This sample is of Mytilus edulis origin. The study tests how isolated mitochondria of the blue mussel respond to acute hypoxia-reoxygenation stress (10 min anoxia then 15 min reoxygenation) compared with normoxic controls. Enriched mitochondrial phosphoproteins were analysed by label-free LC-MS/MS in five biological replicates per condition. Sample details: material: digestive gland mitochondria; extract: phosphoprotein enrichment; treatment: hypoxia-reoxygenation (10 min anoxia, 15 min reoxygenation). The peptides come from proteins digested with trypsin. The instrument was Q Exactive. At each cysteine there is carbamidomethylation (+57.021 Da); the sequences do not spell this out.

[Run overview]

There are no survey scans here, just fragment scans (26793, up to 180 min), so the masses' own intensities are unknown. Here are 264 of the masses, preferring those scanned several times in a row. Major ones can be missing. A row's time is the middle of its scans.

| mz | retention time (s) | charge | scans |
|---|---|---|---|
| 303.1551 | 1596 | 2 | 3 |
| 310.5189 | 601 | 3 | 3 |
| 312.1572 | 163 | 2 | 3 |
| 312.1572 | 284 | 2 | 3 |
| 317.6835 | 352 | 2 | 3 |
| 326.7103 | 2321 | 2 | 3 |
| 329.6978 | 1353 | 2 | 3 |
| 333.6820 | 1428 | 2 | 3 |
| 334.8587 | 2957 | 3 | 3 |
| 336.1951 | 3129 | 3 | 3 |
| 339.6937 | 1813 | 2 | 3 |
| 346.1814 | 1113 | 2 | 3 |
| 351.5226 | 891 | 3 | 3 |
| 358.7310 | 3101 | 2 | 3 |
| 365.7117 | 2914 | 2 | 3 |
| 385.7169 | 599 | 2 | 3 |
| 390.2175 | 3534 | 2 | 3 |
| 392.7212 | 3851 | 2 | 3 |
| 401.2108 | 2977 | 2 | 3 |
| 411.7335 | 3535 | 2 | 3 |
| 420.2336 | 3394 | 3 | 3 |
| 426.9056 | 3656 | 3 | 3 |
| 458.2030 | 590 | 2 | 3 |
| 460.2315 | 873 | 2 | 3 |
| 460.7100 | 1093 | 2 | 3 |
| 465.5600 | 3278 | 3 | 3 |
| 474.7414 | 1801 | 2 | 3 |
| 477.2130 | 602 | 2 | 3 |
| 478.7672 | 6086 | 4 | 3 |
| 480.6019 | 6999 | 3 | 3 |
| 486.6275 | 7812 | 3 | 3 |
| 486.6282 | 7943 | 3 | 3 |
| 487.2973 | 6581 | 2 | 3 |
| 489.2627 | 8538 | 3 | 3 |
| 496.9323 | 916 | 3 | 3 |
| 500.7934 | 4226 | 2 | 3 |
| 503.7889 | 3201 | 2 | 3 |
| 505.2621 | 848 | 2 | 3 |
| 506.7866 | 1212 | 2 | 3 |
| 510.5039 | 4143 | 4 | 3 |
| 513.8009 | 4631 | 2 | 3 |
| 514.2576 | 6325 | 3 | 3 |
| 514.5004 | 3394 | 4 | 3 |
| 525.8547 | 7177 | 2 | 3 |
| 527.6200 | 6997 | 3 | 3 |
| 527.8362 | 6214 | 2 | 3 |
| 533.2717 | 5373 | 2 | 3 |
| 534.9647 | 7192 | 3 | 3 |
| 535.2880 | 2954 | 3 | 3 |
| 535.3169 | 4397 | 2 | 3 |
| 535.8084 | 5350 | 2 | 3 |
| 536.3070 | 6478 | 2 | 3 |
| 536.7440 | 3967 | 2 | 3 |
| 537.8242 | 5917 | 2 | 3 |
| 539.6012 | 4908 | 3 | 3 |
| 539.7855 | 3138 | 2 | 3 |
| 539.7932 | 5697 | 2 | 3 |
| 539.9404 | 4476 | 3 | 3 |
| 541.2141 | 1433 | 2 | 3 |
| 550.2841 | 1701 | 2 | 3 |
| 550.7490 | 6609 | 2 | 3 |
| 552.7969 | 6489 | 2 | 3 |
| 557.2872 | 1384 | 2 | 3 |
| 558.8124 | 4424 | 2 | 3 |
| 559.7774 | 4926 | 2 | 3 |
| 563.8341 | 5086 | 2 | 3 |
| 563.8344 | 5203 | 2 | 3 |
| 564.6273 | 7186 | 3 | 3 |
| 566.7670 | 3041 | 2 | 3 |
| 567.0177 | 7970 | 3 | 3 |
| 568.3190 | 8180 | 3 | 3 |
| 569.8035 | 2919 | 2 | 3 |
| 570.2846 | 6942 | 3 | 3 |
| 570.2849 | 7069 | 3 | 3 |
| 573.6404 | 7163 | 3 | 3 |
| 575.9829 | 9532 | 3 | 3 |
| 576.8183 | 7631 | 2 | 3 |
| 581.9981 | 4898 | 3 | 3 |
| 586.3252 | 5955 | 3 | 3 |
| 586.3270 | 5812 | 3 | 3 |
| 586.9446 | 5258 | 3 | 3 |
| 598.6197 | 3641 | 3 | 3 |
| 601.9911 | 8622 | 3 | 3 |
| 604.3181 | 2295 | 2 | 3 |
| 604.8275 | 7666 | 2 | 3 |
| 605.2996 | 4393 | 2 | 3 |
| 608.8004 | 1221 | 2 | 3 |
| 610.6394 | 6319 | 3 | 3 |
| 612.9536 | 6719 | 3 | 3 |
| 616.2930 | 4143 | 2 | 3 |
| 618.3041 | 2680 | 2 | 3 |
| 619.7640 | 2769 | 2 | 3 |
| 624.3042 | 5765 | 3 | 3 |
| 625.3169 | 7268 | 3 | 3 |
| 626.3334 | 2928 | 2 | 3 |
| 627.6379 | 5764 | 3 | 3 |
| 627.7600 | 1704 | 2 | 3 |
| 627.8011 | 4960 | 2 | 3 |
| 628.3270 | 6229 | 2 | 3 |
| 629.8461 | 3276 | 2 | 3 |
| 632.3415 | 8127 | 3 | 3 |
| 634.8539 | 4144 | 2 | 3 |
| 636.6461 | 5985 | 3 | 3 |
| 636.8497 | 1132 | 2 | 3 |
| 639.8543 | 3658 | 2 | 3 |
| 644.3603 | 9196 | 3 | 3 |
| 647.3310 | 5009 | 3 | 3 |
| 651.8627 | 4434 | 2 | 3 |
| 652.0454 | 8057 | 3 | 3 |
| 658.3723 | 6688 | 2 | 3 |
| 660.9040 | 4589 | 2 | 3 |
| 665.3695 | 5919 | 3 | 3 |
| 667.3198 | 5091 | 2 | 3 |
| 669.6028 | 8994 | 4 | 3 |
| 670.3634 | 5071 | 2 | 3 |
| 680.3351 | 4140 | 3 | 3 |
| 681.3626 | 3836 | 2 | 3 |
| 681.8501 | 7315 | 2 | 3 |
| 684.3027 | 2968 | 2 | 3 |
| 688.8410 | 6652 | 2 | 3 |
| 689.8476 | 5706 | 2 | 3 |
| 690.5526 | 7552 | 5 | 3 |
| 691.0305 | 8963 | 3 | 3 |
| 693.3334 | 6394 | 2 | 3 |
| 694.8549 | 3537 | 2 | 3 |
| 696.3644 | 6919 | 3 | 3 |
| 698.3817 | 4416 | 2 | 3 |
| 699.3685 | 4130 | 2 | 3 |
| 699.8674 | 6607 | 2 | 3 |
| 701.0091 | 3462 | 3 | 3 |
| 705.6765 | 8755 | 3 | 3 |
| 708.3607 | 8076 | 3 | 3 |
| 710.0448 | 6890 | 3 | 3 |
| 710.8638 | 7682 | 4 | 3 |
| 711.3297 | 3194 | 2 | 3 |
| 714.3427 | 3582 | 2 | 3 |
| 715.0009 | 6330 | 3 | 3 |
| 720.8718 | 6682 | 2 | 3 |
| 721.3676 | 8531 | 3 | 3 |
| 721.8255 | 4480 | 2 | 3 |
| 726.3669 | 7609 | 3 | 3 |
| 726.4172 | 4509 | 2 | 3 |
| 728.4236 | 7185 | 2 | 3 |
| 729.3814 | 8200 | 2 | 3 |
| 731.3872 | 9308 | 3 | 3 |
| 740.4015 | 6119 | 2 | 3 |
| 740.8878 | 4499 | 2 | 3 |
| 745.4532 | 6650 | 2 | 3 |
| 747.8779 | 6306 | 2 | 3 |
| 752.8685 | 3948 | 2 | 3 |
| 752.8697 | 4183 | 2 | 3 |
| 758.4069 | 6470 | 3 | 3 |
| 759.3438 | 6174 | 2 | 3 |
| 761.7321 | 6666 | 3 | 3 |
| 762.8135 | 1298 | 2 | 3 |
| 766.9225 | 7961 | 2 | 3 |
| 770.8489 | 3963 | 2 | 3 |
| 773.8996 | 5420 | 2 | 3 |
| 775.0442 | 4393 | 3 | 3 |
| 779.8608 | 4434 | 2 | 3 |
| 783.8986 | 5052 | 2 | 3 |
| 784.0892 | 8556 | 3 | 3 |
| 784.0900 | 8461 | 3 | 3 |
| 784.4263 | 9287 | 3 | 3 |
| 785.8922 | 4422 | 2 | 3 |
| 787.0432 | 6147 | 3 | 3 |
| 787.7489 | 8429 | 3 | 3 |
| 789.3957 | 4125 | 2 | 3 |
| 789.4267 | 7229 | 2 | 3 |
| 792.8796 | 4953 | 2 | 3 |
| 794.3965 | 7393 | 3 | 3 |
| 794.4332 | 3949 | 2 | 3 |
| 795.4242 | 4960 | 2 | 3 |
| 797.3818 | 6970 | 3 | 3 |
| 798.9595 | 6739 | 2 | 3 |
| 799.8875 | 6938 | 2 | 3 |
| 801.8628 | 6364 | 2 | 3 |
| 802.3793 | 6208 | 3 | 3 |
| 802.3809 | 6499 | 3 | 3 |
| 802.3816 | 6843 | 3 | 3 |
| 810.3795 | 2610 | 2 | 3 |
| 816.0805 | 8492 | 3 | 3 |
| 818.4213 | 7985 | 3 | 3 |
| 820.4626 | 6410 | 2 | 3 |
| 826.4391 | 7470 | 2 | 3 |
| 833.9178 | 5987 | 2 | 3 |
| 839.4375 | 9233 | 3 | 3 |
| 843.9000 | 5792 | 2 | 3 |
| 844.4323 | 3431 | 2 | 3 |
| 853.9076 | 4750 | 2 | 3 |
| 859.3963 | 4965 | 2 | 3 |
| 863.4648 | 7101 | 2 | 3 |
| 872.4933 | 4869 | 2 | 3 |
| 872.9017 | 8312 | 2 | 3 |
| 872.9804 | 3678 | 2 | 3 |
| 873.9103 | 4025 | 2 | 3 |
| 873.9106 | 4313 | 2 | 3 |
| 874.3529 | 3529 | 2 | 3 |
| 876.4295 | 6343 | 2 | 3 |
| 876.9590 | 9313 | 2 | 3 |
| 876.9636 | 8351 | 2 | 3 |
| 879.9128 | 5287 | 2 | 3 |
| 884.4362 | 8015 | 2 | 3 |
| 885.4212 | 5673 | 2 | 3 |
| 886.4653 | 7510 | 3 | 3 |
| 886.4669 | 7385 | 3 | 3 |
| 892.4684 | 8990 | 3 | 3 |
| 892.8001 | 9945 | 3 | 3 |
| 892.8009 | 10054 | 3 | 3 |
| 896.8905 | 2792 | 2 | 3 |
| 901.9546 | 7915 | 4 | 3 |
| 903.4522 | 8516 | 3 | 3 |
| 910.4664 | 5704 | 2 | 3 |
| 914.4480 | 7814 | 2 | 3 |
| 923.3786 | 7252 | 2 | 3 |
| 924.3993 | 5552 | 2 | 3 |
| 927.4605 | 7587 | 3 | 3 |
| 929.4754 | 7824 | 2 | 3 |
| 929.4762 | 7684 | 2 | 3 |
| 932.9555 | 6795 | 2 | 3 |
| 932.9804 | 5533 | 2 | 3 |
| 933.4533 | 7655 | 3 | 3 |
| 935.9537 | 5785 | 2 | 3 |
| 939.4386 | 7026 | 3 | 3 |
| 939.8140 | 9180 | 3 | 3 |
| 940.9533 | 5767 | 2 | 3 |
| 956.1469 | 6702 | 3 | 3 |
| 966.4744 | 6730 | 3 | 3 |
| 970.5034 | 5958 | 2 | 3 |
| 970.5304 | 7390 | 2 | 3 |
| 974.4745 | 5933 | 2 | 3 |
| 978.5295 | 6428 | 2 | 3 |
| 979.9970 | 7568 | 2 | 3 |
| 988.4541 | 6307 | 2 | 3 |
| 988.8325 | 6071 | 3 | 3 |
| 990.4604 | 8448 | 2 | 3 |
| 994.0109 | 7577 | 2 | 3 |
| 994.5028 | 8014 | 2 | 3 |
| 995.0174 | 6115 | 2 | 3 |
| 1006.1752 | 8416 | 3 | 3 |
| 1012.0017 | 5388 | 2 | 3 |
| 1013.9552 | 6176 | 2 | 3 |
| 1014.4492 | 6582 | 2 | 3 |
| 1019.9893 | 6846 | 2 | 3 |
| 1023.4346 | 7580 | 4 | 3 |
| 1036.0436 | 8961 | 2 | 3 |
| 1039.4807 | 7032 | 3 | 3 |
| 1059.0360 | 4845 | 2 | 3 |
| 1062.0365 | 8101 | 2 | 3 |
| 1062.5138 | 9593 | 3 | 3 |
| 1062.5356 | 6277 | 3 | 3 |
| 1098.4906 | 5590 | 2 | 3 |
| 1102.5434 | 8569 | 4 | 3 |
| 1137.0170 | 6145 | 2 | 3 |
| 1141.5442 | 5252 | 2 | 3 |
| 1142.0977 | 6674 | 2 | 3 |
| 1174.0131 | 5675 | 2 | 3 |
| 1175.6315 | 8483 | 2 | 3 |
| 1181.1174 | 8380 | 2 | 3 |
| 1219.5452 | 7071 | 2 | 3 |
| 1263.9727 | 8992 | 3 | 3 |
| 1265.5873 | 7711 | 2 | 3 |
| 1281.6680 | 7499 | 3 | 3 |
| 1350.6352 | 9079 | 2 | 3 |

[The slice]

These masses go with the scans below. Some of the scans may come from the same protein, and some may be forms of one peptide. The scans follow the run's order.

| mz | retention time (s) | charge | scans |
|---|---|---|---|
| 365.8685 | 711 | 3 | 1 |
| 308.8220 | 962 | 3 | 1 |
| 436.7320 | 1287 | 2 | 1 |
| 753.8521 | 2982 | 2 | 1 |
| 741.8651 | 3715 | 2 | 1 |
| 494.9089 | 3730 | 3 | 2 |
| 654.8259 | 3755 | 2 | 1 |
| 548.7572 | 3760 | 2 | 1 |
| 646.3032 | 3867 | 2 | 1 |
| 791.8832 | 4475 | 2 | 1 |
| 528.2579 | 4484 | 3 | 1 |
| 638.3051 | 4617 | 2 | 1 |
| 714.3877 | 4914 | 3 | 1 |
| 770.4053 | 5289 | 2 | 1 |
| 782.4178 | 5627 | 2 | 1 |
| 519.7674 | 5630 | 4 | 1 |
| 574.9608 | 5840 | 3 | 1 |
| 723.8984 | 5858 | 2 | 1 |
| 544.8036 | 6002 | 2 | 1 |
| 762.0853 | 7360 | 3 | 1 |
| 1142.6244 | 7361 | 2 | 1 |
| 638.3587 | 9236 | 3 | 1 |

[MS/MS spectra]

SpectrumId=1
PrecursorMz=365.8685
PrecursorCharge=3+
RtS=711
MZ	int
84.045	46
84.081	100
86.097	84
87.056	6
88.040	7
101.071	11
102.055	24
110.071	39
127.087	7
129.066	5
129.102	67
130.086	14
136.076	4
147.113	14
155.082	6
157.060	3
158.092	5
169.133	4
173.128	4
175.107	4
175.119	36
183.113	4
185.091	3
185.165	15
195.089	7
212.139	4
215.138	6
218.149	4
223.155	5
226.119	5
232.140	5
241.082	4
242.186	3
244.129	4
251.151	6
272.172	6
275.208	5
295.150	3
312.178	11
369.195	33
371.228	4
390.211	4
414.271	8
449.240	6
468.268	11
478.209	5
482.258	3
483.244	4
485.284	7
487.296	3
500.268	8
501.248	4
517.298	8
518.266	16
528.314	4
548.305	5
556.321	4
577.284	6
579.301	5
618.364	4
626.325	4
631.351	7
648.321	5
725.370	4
Peak identities: 84.045 = E-H2O immonium, 84.081 = K-NH3 immonium, 86.097 = L/I immonium, 101.071 = Q immonium, 102.055 = E immonium, 110.071 = H immonium, 158.092 = y1-NH3, 175.119 = y1, 242.186 = b2, 295.150 = y2-NH3, 312.178 = y2, 369.195 = y3, 371.228 = b3, 468.268 = y4, 482.258 = b4-H2O, 483.244 = b4-NH3, 500.268 = b4, 579.301 = y5-NH3, 725.370 = y6
Best candidate: KLEEQVGHR (high)

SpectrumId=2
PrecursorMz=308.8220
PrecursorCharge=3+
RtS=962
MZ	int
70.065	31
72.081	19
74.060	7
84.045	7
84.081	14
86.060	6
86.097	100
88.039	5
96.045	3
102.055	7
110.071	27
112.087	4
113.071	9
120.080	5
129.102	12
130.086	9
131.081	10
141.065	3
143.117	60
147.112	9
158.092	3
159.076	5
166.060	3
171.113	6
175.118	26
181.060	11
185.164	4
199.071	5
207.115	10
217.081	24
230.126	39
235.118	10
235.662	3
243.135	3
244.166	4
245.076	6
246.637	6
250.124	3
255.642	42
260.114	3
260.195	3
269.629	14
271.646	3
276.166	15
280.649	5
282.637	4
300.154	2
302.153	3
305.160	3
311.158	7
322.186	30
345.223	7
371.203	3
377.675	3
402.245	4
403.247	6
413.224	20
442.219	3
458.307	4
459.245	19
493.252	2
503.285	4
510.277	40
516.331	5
Peak identities: 70.065 = P immonium, 74.060 = T immonium, 84.045 = E-H2O immonium, 86.097 = L/I immonium, 88.039 = D immonium, 102.055 = E immonium, 110.071 = H immonium, 112.087 = R-NH3 immonium, 143.117 = a2, 158.092 = y1-NH3, 171.113 = b2, 175.118 = y1, 207.115 = y3(2+), 217.081 = internal DE-CO, 235.118 = internal PH, 245.076 = internal DE, 246.637 = y4-H2O(2+), 255.642 = y4(2+), 276.166 = y2, 311.158 = y5-H2O(2+), 377.675 = y6(2+), 413.224 = y3, 493.252 = y4-NH3, 510.277 = y4
Best candidate: GLDEPHTR (high)

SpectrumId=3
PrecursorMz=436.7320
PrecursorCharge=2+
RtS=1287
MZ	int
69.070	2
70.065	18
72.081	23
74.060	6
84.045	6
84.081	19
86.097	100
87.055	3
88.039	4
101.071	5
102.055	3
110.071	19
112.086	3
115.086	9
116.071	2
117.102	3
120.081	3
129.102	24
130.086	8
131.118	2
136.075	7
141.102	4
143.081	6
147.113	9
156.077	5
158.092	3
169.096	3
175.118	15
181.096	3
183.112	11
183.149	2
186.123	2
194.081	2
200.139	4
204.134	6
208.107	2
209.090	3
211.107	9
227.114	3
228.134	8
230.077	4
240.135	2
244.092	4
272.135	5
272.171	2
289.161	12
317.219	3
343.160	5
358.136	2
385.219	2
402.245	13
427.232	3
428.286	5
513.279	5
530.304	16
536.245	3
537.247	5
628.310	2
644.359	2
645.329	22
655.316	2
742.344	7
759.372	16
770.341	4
Peak identities: 84.045 = Q-NH3 immonium, 86.097 = L/I immonium, 87.055 = N immonium, 88.039 = D immonium, 101.071 = Q immonium, 112.086 = R-NH3 immonium, 158.092 = y1-NH3, 175.118 = y1, 200.139 = a2, 211.107 = b2-NH3, 228.134 = b2, 230.077 = internal ND, 244.092 = internal DQ, 272.135 = y2-NH3, 289.161 = y2, 343.160 = b3, 358.136 = internal NDQ, 385.219 = y3-NH3, 402.245 = y3, 513.279 = y4-NH3, 530.304 = y4, 645.329 = y5, 742.344 = y6-NH3, 759.372 = y6
Best candidate: LNDQINR (high)

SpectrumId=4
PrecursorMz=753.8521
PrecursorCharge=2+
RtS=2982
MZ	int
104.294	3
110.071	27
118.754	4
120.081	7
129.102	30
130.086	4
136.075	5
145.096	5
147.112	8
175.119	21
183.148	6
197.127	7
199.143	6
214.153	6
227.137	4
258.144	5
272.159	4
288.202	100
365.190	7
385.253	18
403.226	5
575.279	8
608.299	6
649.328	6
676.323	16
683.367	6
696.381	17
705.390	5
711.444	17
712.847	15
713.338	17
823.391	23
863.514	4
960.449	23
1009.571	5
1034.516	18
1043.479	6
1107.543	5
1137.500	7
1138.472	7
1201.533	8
Peak identities: 110.071 = H immonium, 120.081 = F immonium, 175.119 = y1, 214.153 = a2, 272.159 = internal LAS, 288.202 = y2, 403.226 = y3, 575.279 = y5, 676.323 = y6, 823.391 = y7, 960.449 = y8
Best candidate: QLASM[Oxidation]HFTGDDIR (high)

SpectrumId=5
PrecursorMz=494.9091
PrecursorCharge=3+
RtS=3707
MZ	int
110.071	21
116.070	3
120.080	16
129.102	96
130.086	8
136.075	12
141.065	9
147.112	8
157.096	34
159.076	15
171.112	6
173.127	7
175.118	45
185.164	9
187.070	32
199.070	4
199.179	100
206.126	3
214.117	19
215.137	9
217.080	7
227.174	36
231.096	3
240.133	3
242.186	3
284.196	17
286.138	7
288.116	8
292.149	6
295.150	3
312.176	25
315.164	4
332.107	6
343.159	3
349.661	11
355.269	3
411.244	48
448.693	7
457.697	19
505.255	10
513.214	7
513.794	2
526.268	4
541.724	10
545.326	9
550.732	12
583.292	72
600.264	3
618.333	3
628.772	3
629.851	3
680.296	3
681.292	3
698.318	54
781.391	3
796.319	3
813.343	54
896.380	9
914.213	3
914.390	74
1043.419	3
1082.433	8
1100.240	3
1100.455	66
Peak identities: 110.071 = H immonium, 129.102 = internal GV-CO, 157.096 = internal GV, 159.076 = internal GE-CO, 171.112 = internal LG, 175.118 = y1, 187.070 = internal GE, 199.070 = internal TD-H2O, 199.179 = a2, 206.126 = y3(2+), 214.117 = internal GVG, 217.080 = internal TD, 227.174 = b2, 231.096 = internal ET, 284.196 = b3, 286.138 = internal VGE, 288.116 = internal GET, 292.149 = y5(2+), 295.150 = y2-NH3, 312.176 = y2, 332.107 = internal TDD, 343.159 = internal GVGE, 349.661 = y6(2+), 411.244 = y3, 448.693 = y8-H2O(2+), 457.697 = y8(2+), 513.214 = y9-H2O(2+), 526.268 = y4, 541.724 = y10-H2O(2+), 550.732 = y10(2+), 583.292 = y5, 600.264 = y11(2+), 628.772 = y12(2+), 681.292 = y6-NH3, 698.318 = y6, 796.319 = y7-NH3, 813.343 = y7, 896.380 = y8-H2O, 914.390 = y8, 1082.433 = y10-H2O, 1100.455 = y10
Best candidate: LLGVGETDDGDVHR (high)

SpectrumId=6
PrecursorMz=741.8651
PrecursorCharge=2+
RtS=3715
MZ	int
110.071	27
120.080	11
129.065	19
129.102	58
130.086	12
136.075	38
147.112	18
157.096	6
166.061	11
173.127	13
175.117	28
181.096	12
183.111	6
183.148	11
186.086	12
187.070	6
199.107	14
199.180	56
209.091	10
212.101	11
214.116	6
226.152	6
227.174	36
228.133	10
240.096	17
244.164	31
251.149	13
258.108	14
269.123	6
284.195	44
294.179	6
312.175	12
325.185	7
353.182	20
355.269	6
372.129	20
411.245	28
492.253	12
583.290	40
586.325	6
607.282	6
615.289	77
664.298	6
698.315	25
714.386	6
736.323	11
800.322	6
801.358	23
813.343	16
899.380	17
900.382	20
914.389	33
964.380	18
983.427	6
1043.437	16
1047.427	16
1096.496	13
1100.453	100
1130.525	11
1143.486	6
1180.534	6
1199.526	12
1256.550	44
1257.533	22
Same neutral mass as scan 5, in a different charge state and at about the same time. Shared peaks include that scan's y1, y2, y3, y5, y6, y7, y8 and y10.
Peak identities: 110.071 = H immonium, 129.102 = internal GV-CO, 157.096 = internal GV, 175.117 = y1, 187.070 = internal GE, 199.180 = a2, 214.116 = internal GVG, 227.174 = b2, 284.195 = b3, 312.175 = y2, 411.245 = y3, 583.290 = y5, 698.315 = y6, 813.343 = y7, 914.389 = y8, 1043.437 = y9, 1100.453 = y10, 1199.526 = y11, 1256.550 = y12
Best candidate: LLGVGETDDGDVHR (high)

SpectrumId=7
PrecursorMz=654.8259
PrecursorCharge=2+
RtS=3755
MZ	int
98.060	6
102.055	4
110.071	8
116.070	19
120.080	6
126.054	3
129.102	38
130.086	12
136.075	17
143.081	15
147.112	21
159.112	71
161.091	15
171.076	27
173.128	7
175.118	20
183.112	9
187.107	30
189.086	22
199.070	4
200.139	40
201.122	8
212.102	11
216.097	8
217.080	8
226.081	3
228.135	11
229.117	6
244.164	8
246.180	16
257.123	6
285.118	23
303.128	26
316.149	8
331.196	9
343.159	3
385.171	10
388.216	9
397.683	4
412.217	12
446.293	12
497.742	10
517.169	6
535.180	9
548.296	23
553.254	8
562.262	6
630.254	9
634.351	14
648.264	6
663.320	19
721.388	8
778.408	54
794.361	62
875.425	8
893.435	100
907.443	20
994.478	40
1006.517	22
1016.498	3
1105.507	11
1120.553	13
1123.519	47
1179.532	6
Peak identities: 129.102 = y1-H2O, 130.086 = y1-NH3, 147.112 = y1, 161.091 = a2, 171.076 = b2-H2O, 189.086 = b2, 246.180 = y2, 285.118 = b3-H2O, 303.128 = b3, 343.159 = internal NID, 446.293 = y4, 634.351 = y6, 721.388 = y7, 778.408 = y8, 875.425 = y9-H2O, 893.435 = y9, 1006.517 = y10, 1120.553 = y11
Best candidate: STNIDGSGMSIVK (high)
Probably co-isolated: SVESIMDMNKR, 2+, precursor 655.32. Ions: 175.118 = y1, 187.107 = b2, 316.149 = b3, 548.296 = y4, 663.320 = y5, 794.361 = y6, 907.443 = y7, 994.478 = y8, 1123.519 = y9

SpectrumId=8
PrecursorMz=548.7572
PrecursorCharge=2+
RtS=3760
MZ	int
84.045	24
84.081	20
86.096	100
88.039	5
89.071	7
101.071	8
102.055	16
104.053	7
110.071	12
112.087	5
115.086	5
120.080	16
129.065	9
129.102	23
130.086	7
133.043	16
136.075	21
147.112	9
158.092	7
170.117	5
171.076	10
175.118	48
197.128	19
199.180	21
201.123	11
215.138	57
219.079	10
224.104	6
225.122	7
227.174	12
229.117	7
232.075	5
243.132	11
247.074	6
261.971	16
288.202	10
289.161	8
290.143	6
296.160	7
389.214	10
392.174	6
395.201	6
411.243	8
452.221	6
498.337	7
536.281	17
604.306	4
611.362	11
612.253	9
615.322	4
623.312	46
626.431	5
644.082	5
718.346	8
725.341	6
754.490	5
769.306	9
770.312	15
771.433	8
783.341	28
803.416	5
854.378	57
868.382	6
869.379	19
Peak identities: 84.045 = E-H2O immonium, 86.096 = L/I immonium, 88.039 = D immonium, 102.055 = a1, 112.087 = R-NH3 immonium, 120.080 = F immonium, 133.043 = C(cam) immonium, 158.092 = y1-NH3, 175.118 = y1, 215.138 = a2, 225.122 = b2-H2O, 232.075 = internal AC, 243.132 = b2, 290.143 = y2, 296.160 = b3-H2O, 389.214 = y3, 392.174 = y6(2+), 536.281 = y4, 623.312 = y5, 783.341 = y6, 854.378 = y7
Best candidate: EIACSFVDR (high)

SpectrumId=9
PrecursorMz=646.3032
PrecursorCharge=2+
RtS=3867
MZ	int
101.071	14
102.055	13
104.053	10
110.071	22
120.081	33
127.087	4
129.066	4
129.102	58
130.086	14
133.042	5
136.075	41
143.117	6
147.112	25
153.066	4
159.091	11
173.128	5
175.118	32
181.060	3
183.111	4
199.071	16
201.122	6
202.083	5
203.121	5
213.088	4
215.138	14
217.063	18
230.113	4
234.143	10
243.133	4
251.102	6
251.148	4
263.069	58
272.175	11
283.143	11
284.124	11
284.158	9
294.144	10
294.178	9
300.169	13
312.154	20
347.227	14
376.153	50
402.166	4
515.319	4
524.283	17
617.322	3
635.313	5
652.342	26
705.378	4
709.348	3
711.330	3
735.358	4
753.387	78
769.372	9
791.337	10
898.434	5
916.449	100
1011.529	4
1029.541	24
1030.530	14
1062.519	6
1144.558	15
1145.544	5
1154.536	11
Peak identities: 101.071 = Q immonium, 104.053 = M immonium, 136.075 = Y immonium, 175.118 = y1, 199.071 = b2-CH4SO, 230.113 = internal TQ, 251.102 = internal SY, 263.069 = b2, 312.154 = b3-CH4SO, 376.153 = b3, 524.283 = y4, 635.313 = y5-NH3, 652.342 = y5, 753.387 = y6, 898.434 = y7-H2O, 916.449 = y7, 1011.529 = y8-H2O, 1029.541 = y8, 1144.558 = y9
Best candidate: M[Oxidation]DLYTQSYVR (high)

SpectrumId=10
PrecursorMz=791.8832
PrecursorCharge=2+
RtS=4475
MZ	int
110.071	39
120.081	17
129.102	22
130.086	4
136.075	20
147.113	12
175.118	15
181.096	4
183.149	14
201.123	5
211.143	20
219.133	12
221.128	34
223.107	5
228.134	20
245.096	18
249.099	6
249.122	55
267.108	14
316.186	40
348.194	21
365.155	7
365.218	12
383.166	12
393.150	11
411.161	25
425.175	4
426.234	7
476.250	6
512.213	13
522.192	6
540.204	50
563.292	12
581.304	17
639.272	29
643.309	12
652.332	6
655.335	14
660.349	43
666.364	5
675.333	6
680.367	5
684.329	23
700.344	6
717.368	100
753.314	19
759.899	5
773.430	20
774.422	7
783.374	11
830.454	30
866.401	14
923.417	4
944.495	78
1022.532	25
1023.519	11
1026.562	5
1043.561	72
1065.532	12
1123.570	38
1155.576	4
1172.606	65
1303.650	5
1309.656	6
Peak identities: 110.071 = H immonium, 120.081 = F immonium, 175.118 = y1, 228.134 = internal NI, 249.099 = internal HE-H2O, 267.108 = internal HE, 365.218 = internal IGPP, 383.166 = a4, 393.150 = b4-H2O, 411.161 = b4, 425.175 = internal GTHE, 512.213 = a5, 522.192 = b5-H2O, 540.204 = b5, 563.292 = y5, 639.272 = b6, 655.335 = y12(2+), 660.349 = y6, 700.344 = y7-NH3, 717.368 = y7, 753.314 = b7, 783.374 = precursor-NH3(2+), 830.454 = y8, 866.401 = b8, 923.417 = b9, 944.495 = y9, 1043.561 = y10, 1155.576 = y11-NH3, 1172.606 = y11, 1309.656 = y12
Best candidate: DGTHEVNIGPPSFGR (high)

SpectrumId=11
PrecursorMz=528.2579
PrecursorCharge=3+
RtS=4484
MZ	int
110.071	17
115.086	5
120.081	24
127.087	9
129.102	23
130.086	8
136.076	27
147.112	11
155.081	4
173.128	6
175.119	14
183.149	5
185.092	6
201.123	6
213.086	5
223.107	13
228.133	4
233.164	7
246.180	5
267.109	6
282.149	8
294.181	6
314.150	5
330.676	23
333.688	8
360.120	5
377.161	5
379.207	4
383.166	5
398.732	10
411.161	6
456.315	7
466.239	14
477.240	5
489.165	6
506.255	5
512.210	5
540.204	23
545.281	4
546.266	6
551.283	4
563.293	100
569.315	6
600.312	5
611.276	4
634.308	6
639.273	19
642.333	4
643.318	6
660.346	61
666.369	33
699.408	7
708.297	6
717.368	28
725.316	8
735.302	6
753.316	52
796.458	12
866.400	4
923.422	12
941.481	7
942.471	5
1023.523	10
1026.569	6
The same neutral mass as scan 10, in a different charge state and at about the same time. The peaks in common include scan 10's b6, b7, b8, b9, y1, y5, y6 and y7.
Peak identities: 110.071 = H immonium, 120.081 = F immonium, 127.087 = internal GP-CO, 155.081 = internal GP, 175.119 = y1, 185.092 = internal PS, 228.133 = internal NI, 267.109 = internal HE, 282.149 = y5(2+), 330.676 = y6(2+), 377.161 = b7(2+), 379.207 = y3, 383.166 = a4, 411.161 = b4, 466.239 = y4, 512.210 = a5, 540.204 = b5, 545.281 = y5-H2O, 546.266 = y5-NH3, 563.293 = y5, 611.276 = a6, 639.273 = b6, 642.333 = y6-H2O, 643.318 = y6-NH3, 660.346 = y6, 717.368 = y7, 725.316 = a7, 735.302 = b7-H2O, 753.316 = b7, 866.400 = b8, 923.422 = b9
Best candidate: DGTHEVNIGPPSFGR (high)

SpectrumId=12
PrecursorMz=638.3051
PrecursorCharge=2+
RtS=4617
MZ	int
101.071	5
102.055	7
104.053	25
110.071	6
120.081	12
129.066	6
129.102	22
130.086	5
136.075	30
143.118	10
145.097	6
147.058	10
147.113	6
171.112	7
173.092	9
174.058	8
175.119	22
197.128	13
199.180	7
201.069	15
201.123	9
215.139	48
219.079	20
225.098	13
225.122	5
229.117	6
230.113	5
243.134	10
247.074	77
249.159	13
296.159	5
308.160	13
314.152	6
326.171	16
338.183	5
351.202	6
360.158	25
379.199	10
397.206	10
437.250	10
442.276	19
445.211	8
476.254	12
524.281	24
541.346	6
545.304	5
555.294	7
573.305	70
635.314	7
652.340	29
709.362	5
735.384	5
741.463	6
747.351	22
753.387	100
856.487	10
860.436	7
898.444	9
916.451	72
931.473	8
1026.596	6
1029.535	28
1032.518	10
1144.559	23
Against scan 9, this peptide measures about 16.00 Da lighter. Recurring here: that scan's y1, y4, y5, y6, y7, y8 and y9. Moved by the same mass: that scan's b2 to 247.074, b3 to 360.158.
Peak identities: 101.071 = Q immonium, 104.053 = M immonium, 136.075 = Y immonium, 175.119 = y1, 201.123 = internal DL-CO, 219.079 = a2, 229.117 = internal DL, 230.113 = internal TQ, 247.074 = b2, 360.158 = b3, 437.250 = y3, 524.281 = y4, 635.314 = y5-NH3, 652.340 = y5, 735.384 = y6-H2O, 753.387 = y6, 898.444 = y7-H2O, 916.451 = y7, 1029.535 = y8, 1144.559 = y9
Best candidate: MDLYTQSYVR (high)

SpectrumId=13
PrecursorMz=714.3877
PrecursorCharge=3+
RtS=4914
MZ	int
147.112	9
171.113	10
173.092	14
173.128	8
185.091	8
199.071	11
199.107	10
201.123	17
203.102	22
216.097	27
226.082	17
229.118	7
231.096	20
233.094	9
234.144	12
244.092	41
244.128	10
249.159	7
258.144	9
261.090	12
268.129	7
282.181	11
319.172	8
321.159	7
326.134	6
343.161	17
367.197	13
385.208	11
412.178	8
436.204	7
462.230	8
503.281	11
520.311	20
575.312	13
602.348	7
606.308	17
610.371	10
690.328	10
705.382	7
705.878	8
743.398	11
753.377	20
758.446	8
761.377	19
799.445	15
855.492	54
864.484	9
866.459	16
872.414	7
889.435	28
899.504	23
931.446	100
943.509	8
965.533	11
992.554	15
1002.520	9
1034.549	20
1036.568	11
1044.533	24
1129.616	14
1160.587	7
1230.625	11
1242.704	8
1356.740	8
Peak identities: 147.112 = y1, 216.097 = a2, 226.082 = b2-H2O, 244.092 = b2, 258.144 = y2-H2O, 326.134 = b3-NH3, 343.161 = b3, 412.178 = b4-H2O, 503.281 = y4, 602.348 = y5, 758.446 = y7, 799.445 = y14(2+), 855.492 = y8, 899.504 = y16(2+), 992.554 = y9, 1129.616 = y10, 1242.704 = y11, 1356.740 = y12
Best candidate: NEVSILQNLHHPGVVNLEK with an M+1 precursor (high)

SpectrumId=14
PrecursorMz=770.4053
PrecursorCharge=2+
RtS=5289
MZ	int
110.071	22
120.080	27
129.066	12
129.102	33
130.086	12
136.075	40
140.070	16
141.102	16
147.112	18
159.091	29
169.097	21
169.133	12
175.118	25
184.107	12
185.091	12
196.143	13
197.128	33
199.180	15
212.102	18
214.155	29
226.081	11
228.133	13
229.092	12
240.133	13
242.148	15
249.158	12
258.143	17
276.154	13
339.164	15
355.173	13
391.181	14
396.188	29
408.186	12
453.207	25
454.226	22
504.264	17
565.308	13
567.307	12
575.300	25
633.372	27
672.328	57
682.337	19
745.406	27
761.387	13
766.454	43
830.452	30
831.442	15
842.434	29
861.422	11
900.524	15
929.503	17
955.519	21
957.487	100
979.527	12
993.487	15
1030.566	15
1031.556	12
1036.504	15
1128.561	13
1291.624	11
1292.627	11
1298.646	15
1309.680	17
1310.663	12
Peak identities: 129.102 = y1-H2O, 130.086 = y1-NH3, 147.112 = y1, 214.155 = a2, 228.133 = internal GGI, 229.092 = internal NGG, 242.148 = b2, 258.143 = y2-H2O, 276.154 = y2, 339.164 = b3-NH3, 391.181 = y3, 396.188 = b4-NH3, 453.207 = b5-NH3, 454.226 = internal PDGLA, 504.264 = y4, 565.308 = b6-H2O, 567.307 = internal PDGLAI, 575.300 = y5, 745.406 = y7, 957.487 = y9, 1298.646 = y13
Best candidate: QLNGGIPDGLAIDEK (high)

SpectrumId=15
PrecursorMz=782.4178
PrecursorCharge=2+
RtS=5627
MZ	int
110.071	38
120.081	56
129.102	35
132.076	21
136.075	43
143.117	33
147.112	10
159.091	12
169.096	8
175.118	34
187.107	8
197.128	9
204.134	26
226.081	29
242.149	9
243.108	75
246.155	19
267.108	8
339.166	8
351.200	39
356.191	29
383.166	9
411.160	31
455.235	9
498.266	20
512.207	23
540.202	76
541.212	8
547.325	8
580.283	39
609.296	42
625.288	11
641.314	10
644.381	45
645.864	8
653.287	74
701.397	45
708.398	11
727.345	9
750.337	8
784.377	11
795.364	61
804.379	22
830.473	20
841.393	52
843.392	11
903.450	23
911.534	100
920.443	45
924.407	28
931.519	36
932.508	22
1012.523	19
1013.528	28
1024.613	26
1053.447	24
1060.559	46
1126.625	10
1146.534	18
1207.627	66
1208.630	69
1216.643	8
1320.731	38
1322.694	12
Peak identities: 110.071 = H immonium, 120.081 = F immonium, 129.102 = y1-H2O, 147.112 = y1, 187.107 = y2-NH3, 204.134 = y2, 351.200 = y3, 383.166 = a4, 411.160 = b4, 498.266 = internal PPVFG, 512.207 = a5, 540.202 = b5, 547.325 = y5, 625.288 = a6, 644.381 = y6, 645.864 = y12(2+), 653.287 = b6, 701.397 = y7, 750.337 = b7, 911.534 = y9, 920.443 = b9, 1024.613 = y10
Best candidate: DGTHELPIGPPVFGK (fairly high)
Probably co-isolated: AFVHWYVGEGM[Oxidation]EEGEFSEAR, 3+, precursor 782.68. Ions: 175.118 = y1, 246.155 = y2, 609.296 = y5, 641.314 = b5, 795.364 = y7, 804.379 = b6, 903.450 = b7, 924.407 = y8, 1053.447 = y9, 1146.534 = b10

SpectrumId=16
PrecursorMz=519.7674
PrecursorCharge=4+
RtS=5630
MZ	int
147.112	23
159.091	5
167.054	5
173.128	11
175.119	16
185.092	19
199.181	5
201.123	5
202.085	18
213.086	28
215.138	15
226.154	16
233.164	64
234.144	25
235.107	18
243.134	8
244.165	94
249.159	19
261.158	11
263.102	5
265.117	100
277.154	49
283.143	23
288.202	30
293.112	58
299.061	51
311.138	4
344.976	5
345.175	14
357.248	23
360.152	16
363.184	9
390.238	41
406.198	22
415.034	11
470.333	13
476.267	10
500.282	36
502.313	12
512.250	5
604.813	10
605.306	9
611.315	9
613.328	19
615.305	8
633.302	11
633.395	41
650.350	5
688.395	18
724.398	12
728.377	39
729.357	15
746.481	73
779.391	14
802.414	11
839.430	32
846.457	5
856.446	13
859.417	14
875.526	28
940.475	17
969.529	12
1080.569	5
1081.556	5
Peak identities: 147.112 = y1, 233.164 = a2, 234.144 = y2, 261.158 = b2, 345.175 = y3-H2O, 360.152 = internal FPD, 363.184 = y3, 476.267 = y4, 604.813 = y10-NH3(2+), 613.328 = y5, 728.377 = y12(2+), 839.430 = y7-NH3, 856.446 = y7, 859.417 = y14(2+), 969.529 = y8, 1080.569 = y9-NH3
Best candidate: IFPDFTEQQLKDHLESK with an M+1 precursor (high)

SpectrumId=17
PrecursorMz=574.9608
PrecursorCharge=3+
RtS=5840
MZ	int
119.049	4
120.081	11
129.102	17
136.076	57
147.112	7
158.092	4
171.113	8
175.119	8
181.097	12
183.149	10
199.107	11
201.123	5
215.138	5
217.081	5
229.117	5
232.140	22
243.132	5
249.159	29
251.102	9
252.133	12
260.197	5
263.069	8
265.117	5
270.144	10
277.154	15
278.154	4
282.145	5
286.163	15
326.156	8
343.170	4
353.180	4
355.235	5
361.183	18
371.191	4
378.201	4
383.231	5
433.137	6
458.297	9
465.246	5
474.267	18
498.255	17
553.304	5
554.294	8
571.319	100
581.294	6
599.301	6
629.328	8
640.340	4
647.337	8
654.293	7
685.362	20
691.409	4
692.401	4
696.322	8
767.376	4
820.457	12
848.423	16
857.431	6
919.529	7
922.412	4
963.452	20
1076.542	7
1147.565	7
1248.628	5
Peak identities: 136.076 = Y immonium, 158.092 = y1-NH3, 171.113 = internal TP-CO, 175.119 = y1, 181.097 = y3(2+), 199.107 = internal TP, 201.123 = internal ID-CO, 215.138 = internal IE-CO, 229.117 = internal ID, 232.140 = y2, 243.132 = internal IE, 249.159 = a2, 252.133 = internal PTA-H2O, 265.117 = internal YT, 270.144 = internal PTA, 277.154 = b2, 286.163 = y5(2+), 343.170 = y3-H2O, 361.183 = y3, 371.191 = internal TPTA, 378.201 = b3, 383.231 = internal PTAI, 474.267 = y4, 498.255 = internal PTAID, 553.304 = y5-H2O, 554.294 = y5-NH3, 571.319 = y5, 629.328 = b6-H2O, 647.337 = b6, 685.362 = y6, 848.423 = y7, 857.431 = b8-H2O, 963.452 = y8, 1076.542 = y9, 1147.565 = y10, 1248.628 = y11
Best candidate: LYTPTAIDYNPIEGR (high)

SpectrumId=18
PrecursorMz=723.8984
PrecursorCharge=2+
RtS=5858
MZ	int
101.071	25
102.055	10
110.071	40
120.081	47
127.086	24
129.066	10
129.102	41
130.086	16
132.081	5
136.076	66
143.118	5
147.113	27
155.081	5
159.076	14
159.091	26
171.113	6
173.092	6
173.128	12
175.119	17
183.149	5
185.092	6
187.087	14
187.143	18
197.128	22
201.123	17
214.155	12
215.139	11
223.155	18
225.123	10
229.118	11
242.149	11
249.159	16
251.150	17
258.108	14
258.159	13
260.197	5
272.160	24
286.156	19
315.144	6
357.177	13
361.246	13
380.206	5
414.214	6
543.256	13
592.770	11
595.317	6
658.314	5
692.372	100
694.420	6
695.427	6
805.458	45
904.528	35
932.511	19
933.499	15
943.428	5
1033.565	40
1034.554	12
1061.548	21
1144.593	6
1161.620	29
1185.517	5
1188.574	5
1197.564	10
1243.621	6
Peak identities: 101.071 = Q immonium, 102.055 = E immonium, 136.076 = Y immonium, 159.091 = W immonium, 175.119 = y1, 258.159 = a2, 286.156 = b2, 357.177 = internal QEV, 414.214 = b3, 543.256 = b4, 595.317 = y5, 692.372 = y6, 805.458 = y7, 904.528 = y8, 1033.565 = y9, 1144.593 = y10-NH3, 1161.620 = y10
Best candidate: VWQEVLPGSIYR (fairly high)

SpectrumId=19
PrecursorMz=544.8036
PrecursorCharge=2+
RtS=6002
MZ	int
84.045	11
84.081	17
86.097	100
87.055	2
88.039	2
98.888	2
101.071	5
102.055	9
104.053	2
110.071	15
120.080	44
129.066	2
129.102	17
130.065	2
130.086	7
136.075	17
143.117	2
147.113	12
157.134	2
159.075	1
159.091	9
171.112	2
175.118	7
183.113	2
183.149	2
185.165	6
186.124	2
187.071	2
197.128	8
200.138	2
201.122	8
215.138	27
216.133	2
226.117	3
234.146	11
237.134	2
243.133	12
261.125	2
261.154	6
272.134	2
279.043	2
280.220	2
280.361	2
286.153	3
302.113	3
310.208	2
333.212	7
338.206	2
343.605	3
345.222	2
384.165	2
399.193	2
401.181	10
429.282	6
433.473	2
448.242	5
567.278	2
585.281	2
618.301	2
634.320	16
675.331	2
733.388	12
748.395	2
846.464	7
Peak identities: 84.045 = E-H2O immonium, 84.081 = K-NH3 immonium, 86.097 = L/I immonium, 88.039 = D immonium, 102.055 = a1, 129.102 = y1-H2O, 130.086 = y1-NH3, 147.113 = y1, 159.091 = W immonium, 215.138 = a2, 216.133 = y2-H2O, 234.146 = y2, 243.133 = b2, 286.153 = internal VW, 302.113 = internal WD, 333.212 = y3, 338.206 = b3-H2O, 401.181 = internal VWD, 448.242 = y4, 634.320 = y5, 733.388 = y6, 846.464 = y7
Best candidate: ELIVWDVSK (high)

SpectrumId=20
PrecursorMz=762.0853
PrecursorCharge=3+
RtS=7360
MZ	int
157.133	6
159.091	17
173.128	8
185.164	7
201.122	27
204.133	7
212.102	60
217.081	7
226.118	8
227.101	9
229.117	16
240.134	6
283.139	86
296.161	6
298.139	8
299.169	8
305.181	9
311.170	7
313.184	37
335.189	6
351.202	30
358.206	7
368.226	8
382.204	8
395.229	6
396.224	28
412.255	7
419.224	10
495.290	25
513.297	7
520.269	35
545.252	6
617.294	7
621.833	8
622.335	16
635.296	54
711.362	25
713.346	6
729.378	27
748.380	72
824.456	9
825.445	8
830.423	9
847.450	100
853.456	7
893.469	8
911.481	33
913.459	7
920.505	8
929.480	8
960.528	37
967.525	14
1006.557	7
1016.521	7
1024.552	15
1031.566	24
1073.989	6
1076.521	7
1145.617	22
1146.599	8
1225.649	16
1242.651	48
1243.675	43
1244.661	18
Peak identities: 173.128 = internal VT-CO, 201.122 = internal VT, 204.133 = y2, 212.102 = internal PN, 217.081 = internal TD, 229.117 = internal DL, 283.139 = internal PNA, 296.161 = b3-NH3, 299.169 = internal NAI, 305.181 = y3, 313.184 = b3, 395.229 = b4-NH3, 396.224 = internal LPNA, 412.255 = b4, 419.224 = y4, 495.290 = b5-H2O, 513.297 = b5, 520.269 = y5, 617.294 = y6-H2O, 621.833 = y12(2+), 635.296 = y6, 711.362 = b7-H2O, 729.378 = b7, 748.380 = y7, 824.456 = b8-H2O, 825.445 = b8-NH3, 830.423 = y8-NH3, 847.450 = y8, 911.481 = b9-H2O, 929.480 = b9, 960.528 = y9, 1024.552 = b10-H2O, 1031.566 = y10, 1145.617 = y11, 1225.649 = y12-NH3, 1242.651 = y12
Best candidate: QAIVTTDLSLPNAIVLDTNTGK (high)

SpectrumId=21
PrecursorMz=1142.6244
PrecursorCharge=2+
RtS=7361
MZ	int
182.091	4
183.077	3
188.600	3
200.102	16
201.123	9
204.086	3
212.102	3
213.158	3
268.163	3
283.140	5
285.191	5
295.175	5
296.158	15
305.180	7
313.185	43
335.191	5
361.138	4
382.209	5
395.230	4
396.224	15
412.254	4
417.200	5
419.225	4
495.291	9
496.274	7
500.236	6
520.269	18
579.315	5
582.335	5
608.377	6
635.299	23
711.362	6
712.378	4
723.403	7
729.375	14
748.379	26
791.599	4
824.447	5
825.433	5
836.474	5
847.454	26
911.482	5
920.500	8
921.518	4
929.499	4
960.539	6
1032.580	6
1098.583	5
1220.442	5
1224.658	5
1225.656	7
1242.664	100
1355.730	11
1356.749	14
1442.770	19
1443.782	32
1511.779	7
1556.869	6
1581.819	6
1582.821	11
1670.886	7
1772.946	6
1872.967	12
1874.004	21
Same neutral mass as scan 20, in a different charge state and at about the same time. Recurring here: that scan's y3, y4, y5, y6, y7, y8, y9 and y12.
Peak identities: 182.091 = b2-H2O, 183.077 = b2-NH3, 200.102 = b2, 201.123 = internal VT, 212.102 = internal PN, 213.158 = internal IV, 283.140 = internal PNA, 285.191 = a3, 295.175 = b3-H2O, 296.158 = b3-NH3, 305.180 = y3, 313.185 = b3, 395.230 = b4-NH3, 396.224 = internal LPNA, 412.254 = b4, 419.225 = y4, 495.291 = b5-H2O, 496.274 = b5-NH3, 520.269 = y5, 608.377 = internal PNAIVL, 635.299 = y6, 711.362 = b7-H2O, 729.375 = b7, 748.379 = y7, 824.447 = b8-H2O, 825.433 = b8-NH3, 847.454 = y8, 911.482 = b9-H2O, 929.499 = b9, 960.539 = y9, 1224.658 = y12-H2O, 1225.656 = y12-H2O+i, 1242.664 = y12, 1355.730 = y13, 1442.770 = y14, 1443.782 = y14+i, 1670.886 = y16, 1872.967 = y18
Best candidate: QAIVTTDLSLPNAIVLDTNTGK (high)

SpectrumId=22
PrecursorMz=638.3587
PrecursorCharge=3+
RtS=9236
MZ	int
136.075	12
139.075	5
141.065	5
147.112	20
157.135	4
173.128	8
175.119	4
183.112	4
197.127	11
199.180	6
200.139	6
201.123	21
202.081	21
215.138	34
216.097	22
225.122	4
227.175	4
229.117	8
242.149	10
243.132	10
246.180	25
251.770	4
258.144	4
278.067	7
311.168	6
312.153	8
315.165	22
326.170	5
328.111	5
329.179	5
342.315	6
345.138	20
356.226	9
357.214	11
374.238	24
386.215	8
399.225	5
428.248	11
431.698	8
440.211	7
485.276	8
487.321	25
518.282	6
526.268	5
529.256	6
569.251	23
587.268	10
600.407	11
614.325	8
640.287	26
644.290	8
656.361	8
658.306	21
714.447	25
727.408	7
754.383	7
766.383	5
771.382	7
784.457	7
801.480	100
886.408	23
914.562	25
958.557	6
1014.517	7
Peak identities: 147.112 = y1, 173.128 = internal IS-CO, 183.112 = internal IS-H2O, 199.180 = internal LI-CO, 201.123 = internal IS, 202.081 = internal SN, 215.138 = a2, 216.097 = internal SQ, 225.122 = b2-H2O, 227.175 = internal LI, 229.117 = internal LD, 242.149 = internal LQ, 243.132 = b2, 246.180 = y2, 311.168 = internal ISQ-H2O, 312.153 = b3-H2O, 315.165 = internal ISN, 329.179 = internal ISQ, 345.138 = internal SQE, 356.226 = y3-H2O, 357.214 = y3-NH3, 374.238 = y3, 428.248 = internal LISN, 440.211 = b4-H2O, 487.321 = y4, 569.251 = b5-H2O, 587.268 = b5, 600.407 = y5, 640.287 = b6-H2O, 658.306 = b6, 714.447 = y6, 771.382 = b7, 784.457 = y7-NH3, 801.480 = y7, 886.408 = b8, 914.562 = y8
Best candidate: EISQEALDLISNLLQVK (high)

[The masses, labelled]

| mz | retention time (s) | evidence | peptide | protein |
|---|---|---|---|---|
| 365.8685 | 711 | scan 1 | KLEEQVGHR | Serine/threonine-protein kinase (A0A8S3VJV4) |
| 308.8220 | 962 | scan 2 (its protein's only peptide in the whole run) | GLDEPHTR | Ig-like domain-containing protein (A0A8S3PXC4) (rests on one peptide) |
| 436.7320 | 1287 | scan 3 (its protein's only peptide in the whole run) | LNDQINR | Rhophilin-2,Rhophilin-2-B,Rhophilin-1,Rhophilin-2 -A (A0A8S3V3L9) (rests on one peptide) |
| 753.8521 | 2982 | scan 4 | QLASM[Oxidation]HFTGDDIR | LRP5_6 (A0A8S3TL55) |
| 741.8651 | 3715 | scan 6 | LLGVGETDDGDVHR | Tumor protein p53-inducible protein 11 (A0A8S3QZE8) |
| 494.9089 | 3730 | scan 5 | LLGVGETDDGDVHR | Tumor protein p53-inducible protein 11 (A0A8S3QZE8) |
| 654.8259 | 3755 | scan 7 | STNIDGSGMSIVK | LRP5_6 (A0A8S3TL55) |
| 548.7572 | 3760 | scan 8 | EIACSFVDR | Serine/threonine-protein kinase (A0A8S3VJV4) |
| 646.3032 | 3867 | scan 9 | M[Oxidation]DLYTQSYVR | LRP5_6 (A0A8S3TL55) |
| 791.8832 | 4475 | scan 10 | DGTHEVNIGPPSFGR | LRP5_6 (A0A8S3TL55) |
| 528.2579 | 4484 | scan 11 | DGTHEVNIGPPSFGR | LRP5_6 (A0A8S3TL55) |
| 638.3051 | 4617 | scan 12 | MDLYTQSYVR | LRP5_6 (A0A8S3TL55) |
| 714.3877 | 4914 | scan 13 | NEVSILQNLHHPGVVNLEK with an M+1 precursor | Serine/threonine-protein kinase (A0A8S3VJV4) |
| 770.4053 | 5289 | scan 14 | QLNGGIPDGLAIDEK | LRP5_6 (A0A8S3TL55) |
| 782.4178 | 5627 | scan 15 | DGTHELPIGPPVFGK | a variant or close relative of LRP5_6 (A0A8S3TL55) |
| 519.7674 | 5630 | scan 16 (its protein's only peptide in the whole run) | IFPDFTEQQLKDHLESK with an M+1 precursor | PpnK (A0A8S3SZP5) (rests on one peptide) |
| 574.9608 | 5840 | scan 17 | LYTPTAIDYNPIEGR | LRP5_6 (A0A8S3TL55) |
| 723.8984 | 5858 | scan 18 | VWQEVLPGSIYR | ZW10 (A0A8S3VM84) |
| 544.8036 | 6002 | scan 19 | ELIVWDVSK | ZW10 (A0A8S3VM84) |
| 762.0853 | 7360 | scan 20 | QAIVTTDLSLPNAIVLDTNTGK | LRP5_6 (A0A8S3TL55) |
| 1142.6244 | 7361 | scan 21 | QAIVTTDLSLPNAIVLDTNTGK | LRP5_6 (A0A8S3TL55) |
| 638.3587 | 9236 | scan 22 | EISQEALDLISNLLQVK | Serine/threonine-protein kinase (A0A8S3VJV4) |

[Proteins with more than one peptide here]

- Scans 1, 8, 13 and 22: 4 peptides of Serine/threonine-protein kinase (MEDL_68770, A0A8S3VJV4). These scans cover residues 37-45, 563-581, 741-757 and 784-792 of its 842 residues.
- Scans 4, 7, 9, 10, 11, 12, 14, 15, 17, 20 and 21: 8 peptides of LRP5_6 (MEDL_45091, A0A8S3TL55) or of its close relatives.
- Scans 18 and 19: 2 peptides of ZW10 (MEDL_68820, A0A8S3VM84). These scans cover residues 183-191 and 615-626 of its 753 residues.